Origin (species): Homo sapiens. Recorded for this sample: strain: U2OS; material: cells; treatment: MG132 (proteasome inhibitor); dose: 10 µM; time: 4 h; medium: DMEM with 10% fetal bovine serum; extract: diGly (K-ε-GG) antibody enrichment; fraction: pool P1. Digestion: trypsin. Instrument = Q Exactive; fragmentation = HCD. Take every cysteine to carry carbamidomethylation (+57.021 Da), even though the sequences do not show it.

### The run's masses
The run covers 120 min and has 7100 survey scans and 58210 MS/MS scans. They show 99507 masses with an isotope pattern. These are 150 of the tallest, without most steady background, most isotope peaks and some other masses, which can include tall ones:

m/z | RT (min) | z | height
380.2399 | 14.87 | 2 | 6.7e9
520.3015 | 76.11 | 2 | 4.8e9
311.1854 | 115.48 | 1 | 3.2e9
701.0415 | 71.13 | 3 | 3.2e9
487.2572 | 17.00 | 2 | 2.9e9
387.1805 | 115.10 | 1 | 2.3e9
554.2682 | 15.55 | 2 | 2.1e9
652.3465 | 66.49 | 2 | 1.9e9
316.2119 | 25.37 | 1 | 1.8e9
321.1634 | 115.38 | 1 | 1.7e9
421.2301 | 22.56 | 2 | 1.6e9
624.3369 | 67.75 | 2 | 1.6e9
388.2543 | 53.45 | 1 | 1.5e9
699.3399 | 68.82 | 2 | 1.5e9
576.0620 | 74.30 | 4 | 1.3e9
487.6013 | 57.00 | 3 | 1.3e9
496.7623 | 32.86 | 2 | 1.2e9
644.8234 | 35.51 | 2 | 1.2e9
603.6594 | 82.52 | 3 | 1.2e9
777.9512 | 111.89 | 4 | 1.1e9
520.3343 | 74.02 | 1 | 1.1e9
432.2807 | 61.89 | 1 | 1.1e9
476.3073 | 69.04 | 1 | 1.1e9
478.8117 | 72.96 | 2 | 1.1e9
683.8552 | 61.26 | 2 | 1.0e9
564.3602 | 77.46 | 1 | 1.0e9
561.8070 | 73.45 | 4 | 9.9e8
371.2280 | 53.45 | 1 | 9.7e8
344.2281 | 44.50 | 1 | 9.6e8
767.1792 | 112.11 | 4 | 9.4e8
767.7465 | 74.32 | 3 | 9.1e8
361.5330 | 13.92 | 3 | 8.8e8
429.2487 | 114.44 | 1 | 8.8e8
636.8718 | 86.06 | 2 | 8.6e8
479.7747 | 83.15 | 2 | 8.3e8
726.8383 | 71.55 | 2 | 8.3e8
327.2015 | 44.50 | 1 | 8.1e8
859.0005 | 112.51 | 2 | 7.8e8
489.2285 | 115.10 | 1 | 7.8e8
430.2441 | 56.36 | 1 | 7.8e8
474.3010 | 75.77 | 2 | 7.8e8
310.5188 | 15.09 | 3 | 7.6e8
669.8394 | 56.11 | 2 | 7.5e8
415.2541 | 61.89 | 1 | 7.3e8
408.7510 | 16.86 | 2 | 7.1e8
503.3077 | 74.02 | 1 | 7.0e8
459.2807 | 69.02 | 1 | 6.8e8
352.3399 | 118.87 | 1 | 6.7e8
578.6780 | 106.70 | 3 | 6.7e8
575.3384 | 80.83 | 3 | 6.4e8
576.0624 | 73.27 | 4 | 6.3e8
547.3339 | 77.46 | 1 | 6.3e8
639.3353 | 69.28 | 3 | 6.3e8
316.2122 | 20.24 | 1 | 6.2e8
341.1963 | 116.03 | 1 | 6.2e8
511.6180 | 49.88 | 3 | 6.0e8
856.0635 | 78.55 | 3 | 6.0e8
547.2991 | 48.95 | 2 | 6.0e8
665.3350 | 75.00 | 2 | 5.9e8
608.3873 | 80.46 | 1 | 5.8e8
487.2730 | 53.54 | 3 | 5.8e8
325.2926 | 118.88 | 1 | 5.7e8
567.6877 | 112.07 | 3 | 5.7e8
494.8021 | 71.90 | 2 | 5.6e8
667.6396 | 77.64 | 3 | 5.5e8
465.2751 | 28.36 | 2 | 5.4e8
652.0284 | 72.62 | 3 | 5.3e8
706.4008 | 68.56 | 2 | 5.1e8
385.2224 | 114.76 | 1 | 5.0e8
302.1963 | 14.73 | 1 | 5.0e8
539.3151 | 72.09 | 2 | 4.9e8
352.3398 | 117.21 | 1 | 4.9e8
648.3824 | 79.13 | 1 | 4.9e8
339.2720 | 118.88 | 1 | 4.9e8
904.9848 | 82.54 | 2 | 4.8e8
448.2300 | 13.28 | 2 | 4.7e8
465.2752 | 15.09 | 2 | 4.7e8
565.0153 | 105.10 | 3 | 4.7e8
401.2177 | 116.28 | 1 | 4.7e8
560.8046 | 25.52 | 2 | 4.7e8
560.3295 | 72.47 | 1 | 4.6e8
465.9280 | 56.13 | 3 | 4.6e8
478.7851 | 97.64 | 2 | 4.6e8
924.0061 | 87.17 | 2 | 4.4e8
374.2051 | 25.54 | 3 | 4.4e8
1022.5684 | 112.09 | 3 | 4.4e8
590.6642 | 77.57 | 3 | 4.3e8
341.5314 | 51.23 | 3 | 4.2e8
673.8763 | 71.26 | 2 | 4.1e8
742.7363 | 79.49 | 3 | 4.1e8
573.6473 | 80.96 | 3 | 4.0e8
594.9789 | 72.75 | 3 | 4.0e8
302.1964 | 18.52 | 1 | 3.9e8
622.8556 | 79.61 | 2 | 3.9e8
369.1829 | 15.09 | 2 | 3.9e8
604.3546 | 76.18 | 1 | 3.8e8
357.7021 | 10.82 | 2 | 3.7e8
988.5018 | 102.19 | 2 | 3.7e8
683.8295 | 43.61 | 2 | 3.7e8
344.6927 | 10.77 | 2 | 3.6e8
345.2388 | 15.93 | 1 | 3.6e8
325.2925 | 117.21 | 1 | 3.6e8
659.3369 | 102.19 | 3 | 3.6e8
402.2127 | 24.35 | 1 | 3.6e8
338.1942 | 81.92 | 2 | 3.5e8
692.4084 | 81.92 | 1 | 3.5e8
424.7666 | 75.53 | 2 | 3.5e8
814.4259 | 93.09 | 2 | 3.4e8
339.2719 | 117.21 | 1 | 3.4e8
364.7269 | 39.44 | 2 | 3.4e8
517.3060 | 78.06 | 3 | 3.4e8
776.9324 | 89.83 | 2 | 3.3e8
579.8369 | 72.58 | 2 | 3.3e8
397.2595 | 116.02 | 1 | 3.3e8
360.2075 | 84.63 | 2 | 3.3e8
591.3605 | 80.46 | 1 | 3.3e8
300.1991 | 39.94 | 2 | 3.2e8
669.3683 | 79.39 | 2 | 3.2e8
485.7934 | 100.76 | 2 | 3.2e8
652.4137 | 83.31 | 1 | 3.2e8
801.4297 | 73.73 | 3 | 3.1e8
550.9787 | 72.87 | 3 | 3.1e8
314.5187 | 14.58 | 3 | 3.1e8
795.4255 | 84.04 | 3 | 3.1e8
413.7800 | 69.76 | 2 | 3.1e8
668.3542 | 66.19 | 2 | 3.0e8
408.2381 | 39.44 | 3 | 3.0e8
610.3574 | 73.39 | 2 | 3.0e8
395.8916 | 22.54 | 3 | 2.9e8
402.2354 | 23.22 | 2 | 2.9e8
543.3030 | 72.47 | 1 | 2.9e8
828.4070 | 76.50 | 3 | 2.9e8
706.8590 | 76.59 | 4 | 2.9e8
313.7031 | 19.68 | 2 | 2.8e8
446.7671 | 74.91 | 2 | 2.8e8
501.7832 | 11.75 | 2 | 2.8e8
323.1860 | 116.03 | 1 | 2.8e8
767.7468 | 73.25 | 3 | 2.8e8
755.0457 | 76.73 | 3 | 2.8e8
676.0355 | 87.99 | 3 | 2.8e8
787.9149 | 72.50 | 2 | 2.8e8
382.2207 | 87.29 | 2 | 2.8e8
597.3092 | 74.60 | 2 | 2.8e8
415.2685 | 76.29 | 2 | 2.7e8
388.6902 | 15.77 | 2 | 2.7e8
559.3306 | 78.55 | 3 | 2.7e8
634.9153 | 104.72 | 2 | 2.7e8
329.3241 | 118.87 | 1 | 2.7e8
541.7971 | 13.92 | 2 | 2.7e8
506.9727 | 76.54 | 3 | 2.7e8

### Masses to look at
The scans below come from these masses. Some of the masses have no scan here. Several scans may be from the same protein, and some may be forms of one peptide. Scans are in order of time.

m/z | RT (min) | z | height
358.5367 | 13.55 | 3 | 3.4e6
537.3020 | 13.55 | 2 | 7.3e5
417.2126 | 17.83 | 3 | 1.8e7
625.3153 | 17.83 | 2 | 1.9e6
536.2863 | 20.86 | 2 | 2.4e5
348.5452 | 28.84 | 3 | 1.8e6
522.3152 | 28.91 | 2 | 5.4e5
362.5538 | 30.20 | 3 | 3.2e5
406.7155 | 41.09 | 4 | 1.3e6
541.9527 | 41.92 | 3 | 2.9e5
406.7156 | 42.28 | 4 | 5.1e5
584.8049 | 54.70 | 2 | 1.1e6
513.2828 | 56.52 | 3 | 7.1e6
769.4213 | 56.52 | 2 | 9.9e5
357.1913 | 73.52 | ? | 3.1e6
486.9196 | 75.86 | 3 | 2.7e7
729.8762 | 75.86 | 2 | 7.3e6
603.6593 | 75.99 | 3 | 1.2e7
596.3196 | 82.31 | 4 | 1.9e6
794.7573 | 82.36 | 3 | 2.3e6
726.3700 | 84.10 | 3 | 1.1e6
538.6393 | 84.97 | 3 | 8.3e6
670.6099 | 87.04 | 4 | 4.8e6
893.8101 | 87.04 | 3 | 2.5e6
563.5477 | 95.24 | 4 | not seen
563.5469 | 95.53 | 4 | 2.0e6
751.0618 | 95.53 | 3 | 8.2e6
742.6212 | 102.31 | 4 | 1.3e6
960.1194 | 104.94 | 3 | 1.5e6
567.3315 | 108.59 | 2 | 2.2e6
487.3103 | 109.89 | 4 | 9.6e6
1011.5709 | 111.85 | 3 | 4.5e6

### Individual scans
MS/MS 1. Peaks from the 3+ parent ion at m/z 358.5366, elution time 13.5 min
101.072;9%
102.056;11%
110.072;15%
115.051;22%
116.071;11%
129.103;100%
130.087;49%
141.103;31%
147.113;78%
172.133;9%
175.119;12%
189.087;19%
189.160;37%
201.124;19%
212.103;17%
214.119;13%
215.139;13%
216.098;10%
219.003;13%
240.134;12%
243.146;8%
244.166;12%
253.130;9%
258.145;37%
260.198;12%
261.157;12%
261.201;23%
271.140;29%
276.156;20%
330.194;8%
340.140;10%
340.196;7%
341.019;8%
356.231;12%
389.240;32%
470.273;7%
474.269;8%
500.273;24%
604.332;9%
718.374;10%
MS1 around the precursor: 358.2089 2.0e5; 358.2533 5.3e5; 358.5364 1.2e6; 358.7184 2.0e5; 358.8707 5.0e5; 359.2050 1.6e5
Fragment annotation: 147.11: y1 | 276.16: y2 | 389.24: y3 | 604.33: y5 | 718.37: y6 | 356.23: b2 | 470.27: b3 | 129.10: y1-18 | 130.09: y1-17 | 258.15: y2-18 | 500.27: y4-17 | 101.07: imm(Q) | 102.06: imm(E)
Proposed peptides:
1. LK(gg)NSQLEK | secure, 99%
Protein: 2-phosphoxylose phosphatase 1 (PXYLP1, Q8TE99)

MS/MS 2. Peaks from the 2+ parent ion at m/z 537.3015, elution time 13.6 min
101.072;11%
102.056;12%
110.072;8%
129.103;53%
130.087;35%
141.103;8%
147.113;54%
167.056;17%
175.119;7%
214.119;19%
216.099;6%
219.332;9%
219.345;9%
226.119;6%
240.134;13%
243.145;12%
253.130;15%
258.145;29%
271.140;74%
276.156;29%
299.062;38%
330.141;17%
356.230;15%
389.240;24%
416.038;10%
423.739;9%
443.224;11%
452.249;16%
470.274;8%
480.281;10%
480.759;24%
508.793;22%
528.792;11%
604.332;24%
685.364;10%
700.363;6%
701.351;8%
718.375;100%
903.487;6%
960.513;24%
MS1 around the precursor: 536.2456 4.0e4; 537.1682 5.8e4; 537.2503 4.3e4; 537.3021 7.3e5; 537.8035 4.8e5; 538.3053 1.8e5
The same neutral mass as scan 1, in a different charge state and at about the same time. Shared peaks include scan 1's b2, b3, y1, y2, y3, y5 and y6.
Fragment annotation: 147.11: y1 | 276.16: y2 | 389.24: y3 | 604.33: y5 | 718.38: y6 | 960.51: y7 | 480.76: y7(2+) | 356.23: b2 | 470.27: b3 | 685.36: b5 | 129.10: y1-18 | 130.09: y1-17 | 258.15: y2-18 | 700.36: y6-18 | 701.35: y6-17 | 528.79: prec-17(2+) | 216.10: internal SQ | 330.14: internal NSQ | 443.22: internal NSQL | 101.07: imm(Q) | 102.06: imm(E)
Proposed peptides:
1. LK(gg)NSQLEK | secure, 99%
Protein: 2-phosphoxylose phosphatase 1 (PXYLP1, Q8TE99)

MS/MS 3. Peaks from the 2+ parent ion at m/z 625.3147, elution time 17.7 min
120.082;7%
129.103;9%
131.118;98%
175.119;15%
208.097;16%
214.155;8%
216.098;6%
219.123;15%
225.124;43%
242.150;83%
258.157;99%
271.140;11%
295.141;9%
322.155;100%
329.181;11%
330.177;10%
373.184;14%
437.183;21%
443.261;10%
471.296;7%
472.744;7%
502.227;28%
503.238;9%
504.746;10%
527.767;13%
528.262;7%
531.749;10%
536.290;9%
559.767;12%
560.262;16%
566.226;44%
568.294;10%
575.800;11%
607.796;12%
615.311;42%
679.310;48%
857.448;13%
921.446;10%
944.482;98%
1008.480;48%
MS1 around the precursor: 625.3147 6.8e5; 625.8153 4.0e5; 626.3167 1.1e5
Fragment annotation: 175.12: y1 | 322.16: y2 | 437.18: y3 | 566.23: y4 | 679.31: y5 | 921.45: y6 | 1008.48: y7 | 504.75: y7(2+) | 242.15: b2 | 329.18: b3 | 258.16: y2-64 | 373.18: y3-64 | 502.23: y4-64 | 615.31: y5-64 | 857.45: y6-64 | 944.48: y7-64 | 472.74: y7-64(2+) | 559.77: y8-18(2+) | 560.26: y8-17(2+) | 225.12: b2-17 | 214.16: a2 | 216.10: internal QS | 330.18: internal SK(gg) | 443.26: internal SK(gg)I
Proposed peptides:
1. LQSK(gg)IEDM(ox)R | secure, 99%
Protein: Nucleoporin NUP188 (NUP188, Q5SRE5)

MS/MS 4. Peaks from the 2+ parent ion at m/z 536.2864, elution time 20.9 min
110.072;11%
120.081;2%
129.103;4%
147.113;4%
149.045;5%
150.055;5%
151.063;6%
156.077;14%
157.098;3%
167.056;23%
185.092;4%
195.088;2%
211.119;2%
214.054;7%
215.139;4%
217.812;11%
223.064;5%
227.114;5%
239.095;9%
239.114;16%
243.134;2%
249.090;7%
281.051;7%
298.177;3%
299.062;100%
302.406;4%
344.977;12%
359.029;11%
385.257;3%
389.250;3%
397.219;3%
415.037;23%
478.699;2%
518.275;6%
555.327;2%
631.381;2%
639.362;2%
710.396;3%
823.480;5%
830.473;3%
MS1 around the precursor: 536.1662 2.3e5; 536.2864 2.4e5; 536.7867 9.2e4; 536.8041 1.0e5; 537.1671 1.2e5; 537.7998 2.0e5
Fragment annotation: 156.08: y1 | 227.11: y2 | 397.22: y4 | 639.36: y5 | 710.40: y6 | 823.48: y7 | 249.09: b2 | 185.09: b2-64 | 298.18: b3-64 | 110.07: imm(H)
Proposed peptides:
1. TM(ox)LAK(gg)AVAH | probable, 90%
Protein: 26S proteasome regulatory subunit 6B (PSMC4, P43686)

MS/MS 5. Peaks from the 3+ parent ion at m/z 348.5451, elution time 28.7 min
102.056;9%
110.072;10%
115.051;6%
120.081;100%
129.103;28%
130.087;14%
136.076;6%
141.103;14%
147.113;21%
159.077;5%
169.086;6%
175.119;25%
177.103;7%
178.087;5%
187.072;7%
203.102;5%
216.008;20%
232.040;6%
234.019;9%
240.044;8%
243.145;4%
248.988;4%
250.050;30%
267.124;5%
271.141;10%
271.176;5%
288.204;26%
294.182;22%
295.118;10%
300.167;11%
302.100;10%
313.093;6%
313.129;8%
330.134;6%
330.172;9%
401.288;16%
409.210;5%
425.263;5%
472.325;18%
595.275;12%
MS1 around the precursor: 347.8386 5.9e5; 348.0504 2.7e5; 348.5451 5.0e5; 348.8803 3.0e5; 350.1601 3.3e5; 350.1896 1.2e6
Fragment annotation: 175.12: y1 | 288.20: y2 | 401.29: y3 | 472.33: y4 | 271.18: y2-17 | 102.06: imm(E)
Proposed peptides:
1. VK(gg)TEALIR | secure, 99%
Protein: PI-PLC X domain-containing protein 1 (PLCXD1, Q9NUJ7)

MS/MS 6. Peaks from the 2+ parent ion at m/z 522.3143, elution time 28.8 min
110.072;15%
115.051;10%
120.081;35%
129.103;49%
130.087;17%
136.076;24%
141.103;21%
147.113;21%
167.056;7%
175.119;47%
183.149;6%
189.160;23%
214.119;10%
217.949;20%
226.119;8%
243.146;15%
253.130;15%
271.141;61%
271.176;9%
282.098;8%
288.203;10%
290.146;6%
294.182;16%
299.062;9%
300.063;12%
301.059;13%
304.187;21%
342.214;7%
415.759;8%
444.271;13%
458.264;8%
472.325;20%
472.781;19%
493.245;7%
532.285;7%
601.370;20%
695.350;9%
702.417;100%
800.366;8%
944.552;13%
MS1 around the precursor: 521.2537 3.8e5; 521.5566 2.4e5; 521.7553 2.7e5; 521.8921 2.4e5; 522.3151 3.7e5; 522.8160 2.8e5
Same neutral mass as scan 5, in a different charge state and at about the same time. The peaks in common include scan 5's y1, y2 and y4.
Fragment annotation: 175.12: y1 | 288.20: y2 | 472.33: y4 | 601.37: y5 | 702.42: y6 | 944.55: y7 | 472.78: y7(2+) | 342.21: b2 | 271.18: y2-17
Proposed peptides:
1. VK(gg)TEALIR | secure, 99%
Protein: PI-PLC X domain-containing protein 1 (PLCXD1, Q9NUJ7)

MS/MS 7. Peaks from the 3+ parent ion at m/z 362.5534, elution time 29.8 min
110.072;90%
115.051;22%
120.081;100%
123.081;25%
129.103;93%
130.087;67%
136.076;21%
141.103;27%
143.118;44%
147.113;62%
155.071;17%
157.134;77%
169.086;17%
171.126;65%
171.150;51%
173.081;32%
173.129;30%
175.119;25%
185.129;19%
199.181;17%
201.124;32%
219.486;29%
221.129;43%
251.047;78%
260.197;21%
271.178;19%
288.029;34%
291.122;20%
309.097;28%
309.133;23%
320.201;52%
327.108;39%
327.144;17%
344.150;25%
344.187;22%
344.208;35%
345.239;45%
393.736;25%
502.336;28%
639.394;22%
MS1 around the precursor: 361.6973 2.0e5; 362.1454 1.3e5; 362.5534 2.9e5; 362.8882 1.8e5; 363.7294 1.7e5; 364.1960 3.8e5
Fragment annotation: 147.11: y1 | 260.20: y2 | 502.34: y3 | 639.39: y4 | 320.20: y4(2+) | 393.74: y5(2+) | 129.10: y1-18 | 130.09: y1-17 | 171.15: a2 | 110.07: imm(H) | 120.08: imm(F)
Proposed peptides:
1. VVTFHK(gg)LK | secure, 99%
Protein: T-box transcription factor TBX3 (TBX3, O15119)

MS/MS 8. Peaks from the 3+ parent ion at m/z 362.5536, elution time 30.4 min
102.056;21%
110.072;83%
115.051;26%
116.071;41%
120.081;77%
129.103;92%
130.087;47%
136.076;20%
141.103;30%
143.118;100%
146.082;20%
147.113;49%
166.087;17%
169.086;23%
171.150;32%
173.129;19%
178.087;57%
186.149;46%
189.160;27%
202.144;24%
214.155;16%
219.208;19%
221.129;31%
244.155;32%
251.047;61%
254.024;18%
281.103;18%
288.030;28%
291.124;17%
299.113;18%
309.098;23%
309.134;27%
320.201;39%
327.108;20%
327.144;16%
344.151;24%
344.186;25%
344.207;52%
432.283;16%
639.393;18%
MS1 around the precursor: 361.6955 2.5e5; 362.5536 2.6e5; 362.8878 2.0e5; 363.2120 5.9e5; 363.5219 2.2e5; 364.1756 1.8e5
Same precursor as scan 7. Recurring here: scan 7's y1, y4 and y4(2+).
Fragment annotation: 147.11: y1 | 639.39: y4 | 320.20: y4(2+) | 129.10: y1-18 | 130.09: y1-17 | 171.15: a2 | 110.07: imm(H) | 120.08: imm(F)
Proposed peptides:
1. VVTFHK(gg)LK | probable, 90%
Protein: T-box transcription factor TBX3 (TBX3, O15119)

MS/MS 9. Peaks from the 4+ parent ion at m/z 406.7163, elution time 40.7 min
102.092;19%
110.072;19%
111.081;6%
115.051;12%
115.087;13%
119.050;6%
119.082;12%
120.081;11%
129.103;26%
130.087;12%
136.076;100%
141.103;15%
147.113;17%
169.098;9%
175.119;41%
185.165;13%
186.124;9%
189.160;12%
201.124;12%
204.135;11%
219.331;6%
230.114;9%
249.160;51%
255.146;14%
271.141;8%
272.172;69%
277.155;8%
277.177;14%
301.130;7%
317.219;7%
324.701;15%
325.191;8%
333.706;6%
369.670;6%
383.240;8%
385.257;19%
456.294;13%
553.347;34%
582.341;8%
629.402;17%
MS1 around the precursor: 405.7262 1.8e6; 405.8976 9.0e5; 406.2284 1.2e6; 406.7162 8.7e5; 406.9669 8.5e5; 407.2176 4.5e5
Fragment annotation: 175.12: y1 | 272.17: y2 | 385.26: y3 | 456.29: y4 | 553.35: y5 | 277.18: y5(2+) | 277.16: b2 | 255.15: y2-17 | 249.16: a2 | 141.10: internal PA-28 | 169.10: internal PA | 301.13: internal YH | 110.07: imm(H) | 136.08: imm(Y)
Proposed peptides:
1. YIYHK(gg)HDPALPR | secure, 99%
Protein: Nucleoporin NUP188 (NUP188, Q5SRE5)

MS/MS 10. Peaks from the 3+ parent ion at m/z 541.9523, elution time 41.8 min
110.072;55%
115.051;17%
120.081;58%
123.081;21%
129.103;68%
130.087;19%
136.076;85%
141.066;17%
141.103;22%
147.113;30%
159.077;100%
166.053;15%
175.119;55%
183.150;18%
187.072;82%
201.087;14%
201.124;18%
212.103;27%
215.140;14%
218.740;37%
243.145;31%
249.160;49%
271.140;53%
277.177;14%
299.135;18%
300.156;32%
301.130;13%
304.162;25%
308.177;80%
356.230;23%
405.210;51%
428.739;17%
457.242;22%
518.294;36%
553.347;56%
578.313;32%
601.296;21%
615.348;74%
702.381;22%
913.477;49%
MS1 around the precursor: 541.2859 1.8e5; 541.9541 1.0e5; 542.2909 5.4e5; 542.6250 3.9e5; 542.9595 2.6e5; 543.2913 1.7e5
Same neutral mass as scan 9, at another charge. Shared peaks include that scan's y1, y5 and y5(2+).
Fragment annotation: 175.12: y1 | 553.35: y5 | 277.18: y5(2+) | 249.16: a2 | 110.07: imm(H) | 136.08: imm(Y)
Proposed peptides:
1. YIYHK(gg)HDPALPR | uncertain, 60%
2. another sequence or form | uncertain, 40%
Protein: Nucleoporin NUP188 (NUP188, Q5SRE5), if the peptide is right

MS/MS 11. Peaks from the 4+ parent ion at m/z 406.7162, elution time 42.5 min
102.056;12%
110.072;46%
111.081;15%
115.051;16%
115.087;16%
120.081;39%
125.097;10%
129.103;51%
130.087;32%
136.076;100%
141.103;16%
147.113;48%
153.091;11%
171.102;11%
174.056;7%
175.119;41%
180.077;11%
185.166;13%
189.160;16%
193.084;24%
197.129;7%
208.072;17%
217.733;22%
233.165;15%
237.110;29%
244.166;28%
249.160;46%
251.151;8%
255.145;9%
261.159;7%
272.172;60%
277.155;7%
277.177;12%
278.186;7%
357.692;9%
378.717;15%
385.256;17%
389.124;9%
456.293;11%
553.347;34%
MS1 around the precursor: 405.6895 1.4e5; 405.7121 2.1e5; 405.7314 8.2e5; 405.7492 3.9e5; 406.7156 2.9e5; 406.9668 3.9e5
The same precursor as scan 9, but 2 min later. Recurring here: that scan's b2, y1, y2, y3, y4, y5 and y5(2+).
Fragment annotation: 175.12: y1 | 272.17: y2 | 385.26: y3 | 456.29: y4 | 553.35: y5 | 277.18: y5(2+) | 277.16: b2 | 255.15: y2-17 | 249.16: a2 | 110.07: imm(H) | 136.08: imm(Y)
Proposed peptides:
1. YIYHK(gg)HDPALPR | secure, 99%
Protein: Nucleoporin NUP188 (NUP188, Q5SRE5)

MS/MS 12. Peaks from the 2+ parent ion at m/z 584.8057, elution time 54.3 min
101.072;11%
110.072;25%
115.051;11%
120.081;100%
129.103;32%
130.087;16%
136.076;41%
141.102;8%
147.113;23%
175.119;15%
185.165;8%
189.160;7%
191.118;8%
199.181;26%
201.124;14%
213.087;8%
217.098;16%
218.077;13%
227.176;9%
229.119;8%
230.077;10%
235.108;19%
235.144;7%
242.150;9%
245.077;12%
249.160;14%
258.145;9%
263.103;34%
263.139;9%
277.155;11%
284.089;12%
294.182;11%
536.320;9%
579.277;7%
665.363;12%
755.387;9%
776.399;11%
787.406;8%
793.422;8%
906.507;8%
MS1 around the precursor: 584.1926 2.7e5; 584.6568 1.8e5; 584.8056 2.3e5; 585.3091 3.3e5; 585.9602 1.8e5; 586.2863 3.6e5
Fragment annotation: 147.11: y1 | 294.18: y2 | 536.32: y3 | 665.36: y4 | 793.42: y5 | 906.51: y6 | 263.10: b2 | 129.10: y1-18 | 130.09: y1-17 | 277.16: y2-17 | 776.40: y5-17 | 235.11: a2 | 201.12: internal DL-28 | 229.12: internal DL | 242.15: internal LQ | 101.07: imm(Q) | 120.08: imm(F)
Proposed peptides:
1. FDLQEK(gg)FK | secure, 99%
Protein: Troponin T, cardiac muscle (TNNT2, P45379)

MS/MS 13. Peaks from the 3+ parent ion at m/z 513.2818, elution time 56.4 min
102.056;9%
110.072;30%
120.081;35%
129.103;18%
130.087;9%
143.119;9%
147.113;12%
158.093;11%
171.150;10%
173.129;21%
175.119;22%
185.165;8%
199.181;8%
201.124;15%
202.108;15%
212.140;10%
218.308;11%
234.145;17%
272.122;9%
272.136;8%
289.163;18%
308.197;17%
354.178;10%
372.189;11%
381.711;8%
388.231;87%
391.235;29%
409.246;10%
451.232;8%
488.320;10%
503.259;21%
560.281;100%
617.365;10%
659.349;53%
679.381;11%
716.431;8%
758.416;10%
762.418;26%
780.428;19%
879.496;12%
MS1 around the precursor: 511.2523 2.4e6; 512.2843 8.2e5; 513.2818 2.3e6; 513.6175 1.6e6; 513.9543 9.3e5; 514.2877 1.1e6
Fragment annotation: 175.12: y1 | 289.16: y3 | 388.23: y4 | 503.26: y5 | 560.28: y6 | 659.35: y7 | 758.42: y8 | 372.19: b2 | 679.38: b5 | 780.43: b6 | 879.50: b7 | 158.09: y1-17 | 272.14: y3-17 | 354.18: b2-18 | 451.23: b3-18 | 762.42: b6-18 | 381.71: b6-18(2+) | 102.06: a1 | 173.13: internal TV-28 | 201.12: internal TV | 308.20: internal PPI | 409.25: internal PPIT
Proposed peptides:
1. EK(gg)PPITVVGDVGGR | secure, 99%
Protein: Phosphoribosyl pyrophosphate synthase-associated protein 1 (PRPSAP1, Q14558) (or a close relative)

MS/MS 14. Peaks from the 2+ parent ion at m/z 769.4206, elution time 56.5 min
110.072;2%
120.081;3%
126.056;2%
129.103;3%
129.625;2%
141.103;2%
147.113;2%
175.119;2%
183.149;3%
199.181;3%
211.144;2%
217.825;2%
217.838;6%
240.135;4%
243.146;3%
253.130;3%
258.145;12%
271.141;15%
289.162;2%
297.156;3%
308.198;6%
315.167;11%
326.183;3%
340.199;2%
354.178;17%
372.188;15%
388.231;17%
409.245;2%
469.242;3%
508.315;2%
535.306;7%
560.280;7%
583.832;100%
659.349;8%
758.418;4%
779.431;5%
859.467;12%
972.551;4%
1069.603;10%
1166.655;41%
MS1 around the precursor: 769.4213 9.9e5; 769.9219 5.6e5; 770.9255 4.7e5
Same neutral mass as scan 13, in a different charge state and at about the same time. Recurring here: scan 13's b2, y1, y3, y4, y6, y7 and y8.
Fragment annotation: 175.12: y1 | 289.16: y3 | 388.23: y4 | 560.28: y6 | 659.35: y7 | 758.42: y8 | 859.47: y9 | 972.55: y10 | 1069.60: y11 | 535.31: y11(2+) | 1166.66: y12 | 583.83: y12(2+) | 372.19: b2 | 469.24: b3 | 354.18: b2-18 | 183.15: internal PI-28 | 211.14: internal PI | 308.20: internal PPI | 340.20: internal K(gg)P | 409.25: internal PPIT | 508.32: internal PPITV
Proposed peptides:
1. EK(gg)PPITVVGDVGGR | secure, 99%
Protein: Phosphoribosyl pyrophosphate synthase-associated protein 1 (PRPSAP1, Q14558) (or a close relative)

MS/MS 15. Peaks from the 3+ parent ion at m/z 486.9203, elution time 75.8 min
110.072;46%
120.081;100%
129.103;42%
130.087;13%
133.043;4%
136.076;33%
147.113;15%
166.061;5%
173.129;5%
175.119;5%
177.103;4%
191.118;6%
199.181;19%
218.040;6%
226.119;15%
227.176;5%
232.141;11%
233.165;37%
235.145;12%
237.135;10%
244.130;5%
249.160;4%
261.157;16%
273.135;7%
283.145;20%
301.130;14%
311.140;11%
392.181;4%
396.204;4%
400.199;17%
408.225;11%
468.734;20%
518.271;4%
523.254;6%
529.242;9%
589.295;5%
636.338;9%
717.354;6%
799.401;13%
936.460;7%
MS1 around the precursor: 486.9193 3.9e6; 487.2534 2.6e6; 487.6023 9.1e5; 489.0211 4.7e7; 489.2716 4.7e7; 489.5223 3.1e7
Fragment annotation: 147.11: y1 | 408.23: y3 | 523.25: y4 | 636.34: y5 | 799.40: y6 | 936.46: y7 | 468.73: y7(2+) | 518.27: y8(2+) | 261.16: b2 | 129.10: y1-18 | 130.09: y1-17 | 244.13: y2-17 | 233.17: a2 | 237.14: internal VH | 273.14: internal HY-28 | 283.15: internal FY-28 | 301.13: internal HY | 311.14: internal FY | 392.18: internal YID | 400.20: internal YVH | 529.24: internal HYID | 110.07: imm(H) | 120.08: imm(F) | 136.08: imm(Y)
Proposed peptides:
1. LFYVHYIDFNK | secure, 99%
Protein: Histone acetyltransferase KAT5 (KAT5, Q92993)

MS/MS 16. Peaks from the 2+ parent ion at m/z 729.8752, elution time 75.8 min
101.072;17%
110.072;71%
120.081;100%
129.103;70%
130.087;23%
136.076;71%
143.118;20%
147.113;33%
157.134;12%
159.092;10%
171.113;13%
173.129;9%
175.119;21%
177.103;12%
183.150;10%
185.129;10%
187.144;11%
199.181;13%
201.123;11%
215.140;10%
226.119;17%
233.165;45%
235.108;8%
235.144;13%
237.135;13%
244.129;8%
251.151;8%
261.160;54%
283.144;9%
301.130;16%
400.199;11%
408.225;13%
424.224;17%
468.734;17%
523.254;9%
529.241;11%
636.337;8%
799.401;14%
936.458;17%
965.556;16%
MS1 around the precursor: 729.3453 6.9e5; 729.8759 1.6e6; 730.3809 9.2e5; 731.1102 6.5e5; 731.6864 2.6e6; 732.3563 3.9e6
Same neutral mass as scan 15, in a different charge state and at about the same time. Recurring here: scan 15's b2, y1, y3, y4, y5, y6, y7 and y7(2+).
Fragment annotation: 147.11: y1 | 408.23: y3 | 523.25: y4 | 636.34: y5 | 799.40: y6 | 936.46: y7 | 468.73: y7(2+) | 261.16: b2 | 424.22: b3 | 129.10: y1-18 | 130.09: y1-17 | 244.13: y2-17 | 233.17: a2 | 237.14: internal VH | 301.13: internal HY | 400.20: internal YVH | 529.24: internal HYID | 110.07: imm(H) | 120.08: imm(F) | 136.08: imm(Y)
Proposed peptides:
1. LFYVHYIDFNK | secure, 99%
Protein: Histone acetyltransferase KAT5 (KAT5, Q92993)

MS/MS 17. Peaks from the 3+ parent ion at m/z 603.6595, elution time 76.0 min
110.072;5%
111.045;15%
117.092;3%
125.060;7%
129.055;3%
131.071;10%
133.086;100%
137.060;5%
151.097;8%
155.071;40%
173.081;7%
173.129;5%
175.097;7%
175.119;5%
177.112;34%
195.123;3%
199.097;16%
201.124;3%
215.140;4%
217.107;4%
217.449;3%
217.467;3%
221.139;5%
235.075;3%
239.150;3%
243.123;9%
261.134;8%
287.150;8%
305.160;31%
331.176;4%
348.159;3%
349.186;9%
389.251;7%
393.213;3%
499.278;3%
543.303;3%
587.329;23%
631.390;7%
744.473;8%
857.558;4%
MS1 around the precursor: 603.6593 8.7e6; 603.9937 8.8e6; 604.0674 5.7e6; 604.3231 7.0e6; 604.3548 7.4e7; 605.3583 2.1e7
Fragment annotation: 175.12: y1 | 389.25: y3 | 631.39: y4 | 744.47: y5 | 857.56: y6 | 201.12: b2 | 348.16: b3 | 173.13: a2
Proposed peptides:
1. LSM(ox)SLM(ox)EQLLK(gg)TLR | probable, 90%
Protein: Nucleoporin NUP188 (NUP188, Q5SRE5)

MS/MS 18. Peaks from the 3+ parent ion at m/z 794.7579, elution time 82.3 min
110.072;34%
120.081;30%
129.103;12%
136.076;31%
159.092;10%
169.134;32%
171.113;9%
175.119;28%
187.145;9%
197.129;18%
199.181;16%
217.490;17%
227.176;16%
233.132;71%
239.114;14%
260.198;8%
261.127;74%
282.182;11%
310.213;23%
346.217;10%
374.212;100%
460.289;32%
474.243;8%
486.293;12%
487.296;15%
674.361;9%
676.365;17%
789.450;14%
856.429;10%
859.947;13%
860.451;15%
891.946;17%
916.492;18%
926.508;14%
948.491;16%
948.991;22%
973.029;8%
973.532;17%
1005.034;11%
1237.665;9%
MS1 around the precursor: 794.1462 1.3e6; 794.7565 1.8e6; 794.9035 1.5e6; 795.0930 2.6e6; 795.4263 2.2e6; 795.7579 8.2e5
Fragment annotation: 175.12: y1 | 460.29: y4 | 676.37: y6 | 789.45: y7 | 926.51: y8 | 856.43: y15(2+) | 891.95: y16(2+) | 948.49: y17(2+) | 1005.03: y18(2+) | 261.13: b2 | 374.21: b3 | 487.30: b4 | 1237.67: y11-64 | 859.95: y16-64(2+) | 916.49: y17-64(2+) | 973.03: y18-64(2+) | 197.13: b2-64 | 310.21: b3-64 | 233.13: a2 | 346.22: a3 | 199.18: internal LL-28 | 227.18: internal LL | 239.11: internal TH | 110.07: imm(H) | 860.45: y16-64(2+) iso1 | 948.99: y17(2+) iso1 | 973.53: y18-64(2+) iso1
Proposed peptides:
1. M(ox)LLIIATTHADIM(ox)HLTDSVVR | secure, 99%
Protein: Nucleoporin NUP188 (NUP188, Q5SRE5)

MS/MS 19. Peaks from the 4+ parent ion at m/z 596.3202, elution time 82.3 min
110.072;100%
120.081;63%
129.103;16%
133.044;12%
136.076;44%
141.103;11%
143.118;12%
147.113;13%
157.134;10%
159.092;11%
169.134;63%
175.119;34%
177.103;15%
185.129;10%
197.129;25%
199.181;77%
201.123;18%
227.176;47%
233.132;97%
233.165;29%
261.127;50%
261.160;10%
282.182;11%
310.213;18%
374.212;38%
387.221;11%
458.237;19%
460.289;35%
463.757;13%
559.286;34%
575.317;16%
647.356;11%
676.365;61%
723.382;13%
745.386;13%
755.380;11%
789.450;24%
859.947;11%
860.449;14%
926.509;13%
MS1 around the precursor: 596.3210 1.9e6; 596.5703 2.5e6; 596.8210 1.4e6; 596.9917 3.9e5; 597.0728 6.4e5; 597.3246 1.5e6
Same neutral mass as scan 18, at another charge and at about the same time. Shared peaks include that scan's b2, b3, y1, y4, y6, y7 and y8.
Fragment annotation: 175.12: y1 | 460.29: y4 | 575.32: y5 | 676.37: y6 | 789.45: y7 | 926.51: y8 | 463.76: y8(2+) | 458.24: y12(3+) | 755.38: y13(2+) | 261.13: b2 | 374.21: b3 | 723.38: y13-64(2+) | 197.13: b2-64 | 310.21: b3-64 | 233.13: a2 | 157.13: internal IA-28 | 185.13: internal IA | 199.18: internal LL-28 | 227.18: internal LL | 110.07: imm(H)
Proposed peptides:
1. M(ox)LLIIATTHADIM(ox)HLTDSVVR | secure, 99%
Protein: Nucleoporin NUP188 (NUP188, Q5SRE5)

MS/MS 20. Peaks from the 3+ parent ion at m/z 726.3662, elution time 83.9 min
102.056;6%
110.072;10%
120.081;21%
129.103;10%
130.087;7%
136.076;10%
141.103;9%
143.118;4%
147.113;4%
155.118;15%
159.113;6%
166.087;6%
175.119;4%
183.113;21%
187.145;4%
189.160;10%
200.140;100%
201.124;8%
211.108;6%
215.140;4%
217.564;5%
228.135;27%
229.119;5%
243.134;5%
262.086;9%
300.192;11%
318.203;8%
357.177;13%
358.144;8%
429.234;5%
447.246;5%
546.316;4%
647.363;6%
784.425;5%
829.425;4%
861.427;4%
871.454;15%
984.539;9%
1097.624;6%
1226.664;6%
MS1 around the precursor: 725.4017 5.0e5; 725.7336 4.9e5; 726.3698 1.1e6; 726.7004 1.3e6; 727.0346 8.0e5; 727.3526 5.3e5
Fragment annotation: none made
Proposed peptides: unassigned

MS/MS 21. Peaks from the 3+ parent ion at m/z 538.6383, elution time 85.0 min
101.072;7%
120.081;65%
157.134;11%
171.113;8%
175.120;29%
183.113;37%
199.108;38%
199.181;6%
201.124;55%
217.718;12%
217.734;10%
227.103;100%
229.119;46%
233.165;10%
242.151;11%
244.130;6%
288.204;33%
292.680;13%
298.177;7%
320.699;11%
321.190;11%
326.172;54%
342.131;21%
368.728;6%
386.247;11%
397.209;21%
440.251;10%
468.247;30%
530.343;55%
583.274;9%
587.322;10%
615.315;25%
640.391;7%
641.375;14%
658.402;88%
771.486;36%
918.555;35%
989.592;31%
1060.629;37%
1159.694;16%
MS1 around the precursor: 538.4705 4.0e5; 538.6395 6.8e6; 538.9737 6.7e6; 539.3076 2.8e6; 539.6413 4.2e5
Fragment annotation: 175.12: y1 | 288.20: y2 | 530.34: y3 | 658.40: y4 | 771.49: y5 | 386.25: y5(2+) | 918.56: y6 | 989.59: y7 | 1060.63: y8 | 1159.69: y9 | 229.12: b2 | 326.17: b3 | 640.39: y4-18 | 641.38: y4-17 | 321.19: y4-17(2+) | 201.12: a2 | 298.18: a3 | 171.11: internal VA | 199.11: internal PE-28 | 227.10: internal PE | 242.15: internal LQ | 342.13: internal DPE | 397.21: internal PEVA | 468.25: internal PEVAA | 615.32: internal PEVAAF | 101.07: imm(Q) | 120.08: imm(F)
Proposed peptides:
1. IDPEVAAFLQK(gg)LR | secure, 99%
Protein: Phosphomannomutase 1 (PMM1, Q92871)

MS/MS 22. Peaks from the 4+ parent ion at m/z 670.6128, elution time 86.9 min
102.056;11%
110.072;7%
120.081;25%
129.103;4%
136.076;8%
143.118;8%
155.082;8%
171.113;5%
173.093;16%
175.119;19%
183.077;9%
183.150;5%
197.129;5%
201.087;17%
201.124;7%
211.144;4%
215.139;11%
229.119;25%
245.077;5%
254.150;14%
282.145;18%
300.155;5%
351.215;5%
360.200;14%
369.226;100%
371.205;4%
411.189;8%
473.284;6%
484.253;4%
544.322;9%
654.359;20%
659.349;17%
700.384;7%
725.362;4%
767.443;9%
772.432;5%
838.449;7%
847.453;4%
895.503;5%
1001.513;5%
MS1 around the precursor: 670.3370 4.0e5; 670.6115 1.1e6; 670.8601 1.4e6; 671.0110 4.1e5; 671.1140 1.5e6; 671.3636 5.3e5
Fragment annotation: 175.12: y1 | 369.23: y3 | 484.25: y4 | 654.36: y6 | 767.44: y7 | 895.50: y8 | 201.09: b2 | 300.16: b3 | 351.22: y3-18 | 183.08: b2-18 | 282.15: b3-18 | 411.19: b4-18 | 102.06: a1 | 173.09: a2 | 143.12: internal AV-28 | 171.11: internal AV | 183.15: internal LP-28 | 197.13: internal LT-18 | 201.12: internal VE-28 | 211.14: internal LP | 215.14: internal LT | 229.12: internal VE | 371.21: internal K(gg)Q | 725.36: internal PLTHFE | 110.07: imm(H) | 120.08: imm(F) | 136.08: imm(Y)
Proposed peptides:
1. EAVELPLTHFELYK(gg)QIGIDPPR | probable, 90%
Protein: 26S proteasome regulatory subunit 6B (PSMC4, P43686)

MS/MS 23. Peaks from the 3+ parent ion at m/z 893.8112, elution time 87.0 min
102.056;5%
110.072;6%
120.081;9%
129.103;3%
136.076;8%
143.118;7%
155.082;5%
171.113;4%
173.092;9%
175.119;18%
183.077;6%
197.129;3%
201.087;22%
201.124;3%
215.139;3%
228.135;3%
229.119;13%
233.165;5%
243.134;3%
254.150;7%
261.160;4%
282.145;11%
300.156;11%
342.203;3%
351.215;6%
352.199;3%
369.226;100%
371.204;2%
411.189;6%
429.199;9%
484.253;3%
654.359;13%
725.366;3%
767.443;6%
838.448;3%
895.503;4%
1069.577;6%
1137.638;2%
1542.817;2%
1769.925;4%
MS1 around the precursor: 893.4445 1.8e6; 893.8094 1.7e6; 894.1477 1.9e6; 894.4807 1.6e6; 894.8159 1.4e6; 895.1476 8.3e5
Same neutral mass as scan 22, in a different charge state and at about the same time. Recurring here: scan 22's b2, b3, y1, y3, y4, y6, y7 and y8.
Fragment annotation: 175.12: y1 | 369.23: y3 | 484.25: y4 | 654.36: y6 | 767.44: y7 | 895.50: y8 | 1137.64: y9 | 1069.58: y17(2+) | 201.09: b2 | 300.16: b3 | 429.20: b4 | 351.22: y3-18 | 352.20: y3-17 | 183.08: b2-18 | 282.15: b3-18 | 411.19: b4-18 | 102.06: a1 | 173.09: a2 | 143.12: internal AV-28 | 171.11: internal AV | 197.13: internal LT-18 | 201.12: internal VE-28 | 215.14: internal LT | 229.12: internal VE | 243.13: internal EL | 342.20: internal VEL | 371.20: internal K(gg)Q | 725.37: internal PLTHFE | 110.07: imm(H) | 120.08: imm(F) | 136.08: imm(Y)
Proposed peptides:
1. EAVELPLTHFELYK(gg)QIGIDPPR | secure, 99%
Protein: 26S proteasome regulatory subunit 6B (PSMC4, P43686)

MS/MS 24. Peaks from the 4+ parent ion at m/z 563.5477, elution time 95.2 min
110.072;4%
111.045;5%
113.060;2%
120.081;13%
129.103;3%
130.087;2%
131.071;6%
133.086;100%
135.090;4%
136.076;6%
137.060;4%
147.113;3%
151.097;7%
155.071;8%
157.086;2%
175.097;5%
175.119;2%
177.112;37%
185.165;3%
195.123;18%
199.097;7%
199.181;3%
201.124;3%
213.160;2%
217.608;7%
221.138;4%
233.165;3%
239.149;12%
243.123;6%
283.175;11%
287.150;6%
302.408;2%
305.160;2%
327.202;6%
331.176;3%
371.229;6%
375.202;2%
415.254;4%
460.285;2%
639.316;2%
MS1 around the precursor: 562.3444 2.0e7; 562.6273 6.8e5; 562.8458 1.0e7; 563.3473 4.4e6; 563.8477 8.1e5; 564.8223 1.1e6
Fragment annotation: 147.11: y1 | 639.32: b6 | 129.10: y1-18 | 130.09: y1-17 | 110.07: imm(H) | 120.08: imm(F) | 136.08: imm(Y)
Proposed peptides:
1. IGYFSALILVEGM(ox)DIESLHK | uncertain, 60%
2. another sequence or form | uncertain, 40%
Protein: Nucleoporin NUP188 (NUP188, Q5SRE5), if the peptide is right

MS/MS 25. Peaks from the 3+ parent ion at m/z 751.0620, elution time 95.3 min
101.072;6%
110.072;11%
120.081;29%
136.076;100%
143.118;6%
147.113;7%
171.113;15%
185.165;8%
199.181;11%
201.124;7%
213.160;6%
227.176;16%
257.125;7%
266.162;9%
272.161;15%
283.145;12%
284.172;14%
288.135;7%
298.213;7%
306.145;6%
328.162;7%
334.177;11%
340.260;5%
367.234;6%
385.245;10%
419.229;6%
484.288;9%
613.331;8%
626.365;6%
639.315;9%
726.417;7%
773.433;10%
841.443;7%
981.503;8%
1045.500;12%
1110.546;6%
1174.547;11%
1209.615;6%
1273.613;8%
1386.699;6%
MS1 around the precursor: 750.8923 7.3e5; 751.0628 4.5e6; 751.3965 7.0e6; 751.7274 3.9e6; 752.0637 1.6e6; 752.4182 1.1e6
Fragment annotation: 147.11: y1 | 284.17: y2 | 484.29: y4 | 613.33: y5 | 726.42: y6 | 841.44: y7 | 1045.50: y9 | 1174.55: y10 | 1273.61: y11 | 1386.70: y12 | 171.11: b2 | 334.18: b3 | 639.32: b6 | 266.16: y2-18 | 981.50: y9-64 | 1110.55: y10-64 | 1209.62: y11-64 | 143.12: a2 | 185.17: internal LV-28 | 199.18: internal LI-28 | 201.12: internal SL | 213.16: internal LV | 227.18: internal LI | 272.16: internal SAL | 288.14: internal FSA-18 | 298.21: internal ALI | 306.15: internal FSA | 340.26: internal LIL | 385.25: internal SALI | 419.23: internal FSAL | 110.07: imm(H) | 120.08: imm(F) | 136.08: imm(Y)
Proposed peptides:
1. IGYFSALILVEGM(ox)DIESLHK | secure, 99%
Protein: Nucleoporin NUP188 (NUP188, Q5SRE5)

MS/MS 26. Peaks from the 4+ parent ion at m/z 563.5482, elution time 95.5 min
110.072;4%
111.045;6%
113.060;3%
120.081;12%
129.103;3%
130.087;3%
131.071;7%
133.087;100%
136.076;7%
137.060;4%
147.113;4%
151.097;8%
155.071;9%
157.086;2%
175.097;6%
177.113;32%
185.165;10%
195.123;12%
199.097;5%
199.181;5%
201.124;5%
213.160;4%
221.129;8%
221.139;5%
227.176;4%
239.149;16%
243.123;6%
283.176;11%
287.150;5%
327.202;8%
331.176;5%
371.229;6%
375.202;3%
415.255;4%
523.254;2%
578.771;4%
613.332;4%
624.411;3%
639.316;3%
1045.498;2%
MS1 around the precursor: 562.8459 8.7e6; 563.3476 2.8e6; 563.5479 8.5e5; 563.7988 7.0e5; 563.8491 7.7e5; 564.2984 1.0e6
Same neutral mass as scan 25, at another charge and at about the same time. Shared peaks include that scan's b6, y1, y5 and y9.
Fragment annotation: 147.11: y1 | 613.33: y5 | 1045.50: y9 | 523.25: y9(2+) | 639.32: b6 | 129.10: y1-18 | 130.09: y1-17 | 578.77: y10-18(2+) | 110.07: imm(H) | 120.08: imm(F) | 136.08: imm(Y)
Proposed peptides:
1. IGYFSALILVEGM(ox)DIESLHK | uncertain, 60%
2. another sequence or form | uncertain, 40%
Protein: Nucleoporin NUP188 (NUP188, Q5SRE5), if the peptide is right

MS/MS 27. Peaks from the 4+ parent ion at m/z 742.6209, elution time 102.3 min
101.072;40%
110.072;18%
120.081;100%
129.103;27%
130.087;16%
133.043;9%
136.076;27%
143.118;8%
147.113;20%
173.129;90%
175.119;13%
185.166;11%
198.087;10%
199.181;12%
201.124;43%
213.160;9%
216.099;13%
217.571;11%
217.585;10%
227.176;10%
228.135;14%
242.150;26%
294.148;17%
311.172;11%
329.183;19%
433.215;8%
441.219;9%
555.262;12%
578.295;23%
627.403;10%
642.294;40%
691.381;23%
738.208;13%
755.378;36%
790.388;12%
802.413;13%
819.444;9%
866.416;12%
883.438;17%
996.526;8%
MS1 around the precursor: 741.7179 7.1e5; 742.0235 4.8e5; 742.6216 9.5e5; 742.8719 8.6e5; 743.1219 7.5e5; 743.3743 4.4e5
Fragment annotation: 147.11: y1 | 294.15: y2 | 441.22: y3 | 555.26: y4 | 642.29: y5 | 755.38: y6 | 883.44: y7 | 996.53: y8 | 201.12: b2 | 329.18: b3 | 129.10: y1-18 | 130.09: y1-17 | 578.30: y5-64 | 691.38: y6-64 | 819.44: y7-64 | 866.42: y7-17 | 433.22: y7-18(2+) | 311.17: b3-18 | 173.13: a2 | 198.09: internal QS-18 | 199.18: internal IL-28 | 216.10: internal QS | 227.18: internal IL | 228.14: internal VQ | 242.15: internal LQ | 101.07: imm(Q) | 110.07: imm(H) | 120.08: imm(F) | 133.04: imm(C(cam))
Proposed peptides:
1. TVQSLACLEEADHTVGFILQLSNFM(ox)K | probable, 90%
Protein: Nucleoporin NUP188 (NUP188, Q5SRE5)

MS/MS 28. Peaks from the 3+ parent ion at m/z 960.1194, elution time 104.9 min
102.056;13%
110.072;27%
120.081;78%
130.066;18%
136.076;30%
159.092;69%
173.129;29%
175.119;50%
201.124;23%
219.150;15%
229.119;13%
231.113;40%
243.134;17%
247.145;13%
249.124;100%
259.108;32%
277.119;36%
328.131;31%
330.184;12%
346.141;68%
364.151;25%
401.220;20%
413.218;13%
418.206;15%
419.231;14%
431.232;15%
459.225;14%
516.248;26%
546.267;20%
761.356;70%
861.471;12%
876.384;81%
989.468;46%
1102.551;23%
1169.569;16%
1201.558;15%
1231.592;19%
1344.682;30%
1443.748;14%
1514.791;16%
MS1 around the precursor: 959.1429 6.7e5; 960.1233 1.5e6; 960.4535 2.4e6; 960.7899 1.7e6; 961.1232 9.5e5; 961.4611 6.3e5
Fragment annotation: 175.12: y1 | 418.21: y3 | 546.27: y4 | 761.36: y6 | 876.38: y7 | 989.47: y8 | 1102.55: y9 | 1231.59: y10 | 1344.68: y11 | 1443.75: y12 | 1514.79: y13 | 1201.56: y20(2+) | 277.12: b2 | 364.15: b3 | 1169.57: y20-64(2+) | 259.11: b2-18 | 346.14: b3-18 | 459.23: b4-18 | 516.25: b5-18 | 102.06: a1 | 249.12: a2 | 173.13: internal SL-28 | 201.12: internal SL | 229.12: internal ID | 243.13: internal LE | 110.07: imm(H) | 120.08: imm(F) | 159.09: imm(W)
Proposed peptides:
1. EFSLGM(ox)WSCLHAVLELIDSQQQDR | secure, 99%
Protein: Nucleoporin NUP188 (NUP188, Q5SRE5)

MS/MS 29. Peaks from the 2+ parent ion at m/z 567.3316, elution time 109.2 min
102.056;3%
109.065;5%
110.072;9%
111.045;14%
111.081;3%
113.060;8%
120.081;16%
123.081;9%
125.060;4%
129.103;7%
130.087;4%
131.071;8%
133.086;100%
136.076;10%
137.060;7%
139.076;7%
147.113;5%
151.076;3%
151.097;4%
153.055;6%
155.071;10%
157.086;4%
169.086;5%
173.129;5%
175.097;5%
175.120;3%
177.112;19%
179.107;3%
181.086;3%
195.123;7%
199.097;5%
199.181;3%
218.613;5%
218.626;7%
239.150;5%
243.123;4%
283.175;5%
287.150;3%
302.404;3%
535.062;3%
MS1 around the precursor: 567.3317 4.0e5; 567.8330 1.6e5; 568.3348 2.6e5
Fragment annotation: none made
Proposed peptides: none found

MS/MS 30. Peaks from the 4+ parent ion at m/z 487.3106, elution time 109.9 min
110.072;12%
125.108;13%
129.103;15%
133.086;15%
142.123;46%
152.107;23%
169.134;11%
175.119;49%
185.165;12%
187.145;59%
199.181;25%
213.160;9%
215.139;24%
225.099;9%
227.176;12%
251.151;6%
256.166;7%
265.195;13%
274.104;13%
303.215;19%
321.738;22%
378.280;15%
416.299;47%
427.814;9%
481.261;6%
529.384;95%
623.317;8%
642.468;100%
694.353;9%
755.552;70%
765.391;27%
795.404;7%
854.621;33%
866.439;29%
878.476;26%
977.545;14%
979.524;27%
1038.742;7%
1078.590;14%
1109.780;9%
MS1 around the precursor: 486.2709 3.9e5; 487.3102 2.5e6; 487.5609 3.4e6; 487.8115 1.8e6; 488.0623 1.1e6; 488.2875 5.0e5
Fragment annotation: none made
Proposed peptides: unidentified

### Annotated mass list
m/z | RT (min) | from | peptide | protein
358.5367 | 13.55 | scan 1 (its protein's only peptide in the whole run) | LK(gg)NSQLEK | PXYLP1 (rests on one peptide)
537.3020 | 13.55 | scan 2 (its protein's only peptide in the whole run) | LK(gg)NSQLEK | PXYLP1 (rests on one peptide)
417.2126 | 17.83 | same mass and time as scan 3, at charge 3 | LQSK(gg)IEDM(ox)R | NUP188
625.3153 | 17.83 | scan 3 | LQSK(gg)IEDM(ox)R | NUP188
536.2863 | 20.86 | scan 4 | TM(ox)LAK(gg)AVAH | PSMC4
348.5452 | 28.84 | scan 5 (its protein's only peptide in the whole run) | VK(gg)TEALIR | PLCXD1 (rests on one peptide)
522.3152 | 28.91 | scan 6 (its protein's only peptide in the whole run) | VK(gg)TEALIR | PLCXD1 (rests on one peptide)
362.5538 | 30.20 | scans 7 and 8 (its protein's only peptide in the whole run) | VVTFHK(gg)LK | TBX3 (rests on one peptide)
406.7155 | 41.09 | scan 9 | YIYHK(gg)HDPALPR | NUP188
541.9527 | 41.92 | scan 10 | YIYHK(gg)HDPALPR (uncertain) | NUP188, if the peptide is right
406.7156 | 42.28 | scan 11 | YIYHK(gg)HDPALPR | NUP188
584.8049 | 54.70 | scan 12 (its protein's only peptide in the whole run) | FDLQEK(gg)FK | TNNT2 (rests on one peptide)
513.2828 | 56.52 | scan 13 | EK(gg)PPITVVGDVGGR | PRPSAP1 (or a close relative)
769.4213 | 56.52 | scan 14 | EK(gg)PPITVVGDVGGR | PRPSAP1 (or a close relative)
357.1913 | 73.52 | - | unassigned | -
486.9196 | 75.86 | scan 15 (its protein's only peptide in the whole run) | LFYVHYIDFNK | KAT5 (rests on one peptide)
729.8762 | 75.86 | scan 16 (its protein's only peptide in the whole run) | LFYVHYIDFNK | KAT5 (rests on one peptide)
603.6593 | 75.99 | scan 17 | LSM(ox)SLM(ox)EQLLK(gg)TLR | NUP188
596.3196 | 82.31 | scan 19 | M(ox)LLIIATTHADIM(ox)HLTDSVVR | NUP188
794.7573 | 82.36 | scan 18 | M(ox)LLIIATTHADIM(ox)HLTDSVVR | NUP188
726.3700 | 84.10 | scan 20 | unassigned | -
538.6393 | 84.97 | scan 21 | IDPEVAAFLQK(gg)LR | PMM1
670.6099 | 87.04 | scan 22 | EAVELPLTHFELYK(gg)QIGIDPPR | PSMC4
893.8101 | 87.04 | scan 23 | EAVELPLTHFELYK(gg)QIGIDPPR | PSMC4
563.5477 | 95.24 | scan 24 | IGYFSALILVEGM(ox)DIESLHK (uncertain) | NUP188, if the peptide is right
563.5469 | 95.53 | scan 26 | IGYFSALILVEGM(ox)DIESLHK (uncertain) | NUP188, if the peptide is right
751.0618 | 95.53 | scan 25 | IGYFSALILVEGM(ox)DIESLHK | NUP188
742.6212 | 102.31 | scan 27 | TVQSLACLEEADHTVGFILQLSNFM(ox)K | NUP188
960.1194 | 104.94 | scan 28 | EFSLGM(ox)WSCLHAVLELIDSQQQDR | NUP188
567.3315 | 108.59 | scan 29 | unassigned | -
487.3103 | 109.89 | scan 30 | unassigned | -
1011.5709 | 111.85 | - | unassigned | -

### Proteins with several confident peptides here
- Scans 3, 9, 11, 17, 18, 19, 25, 27 and 28: 7 peptides of Nucleoporin NUP188 (NUP188, Q5SRE5). These scans cover residues 265-284, 858-869, 905-913, 950-973, 1109-1129, 1399-1412 and 1439-1464 of its 1749 residues. Scans 10, 24 and 26 may belong here too.
- Scans 4, 22 and 23: 2 peptides of 26S proteasome regulatory subunit 6B (PSMC4, P43686). These scans cover residues 179-200 and 213-221 of its 418 residues.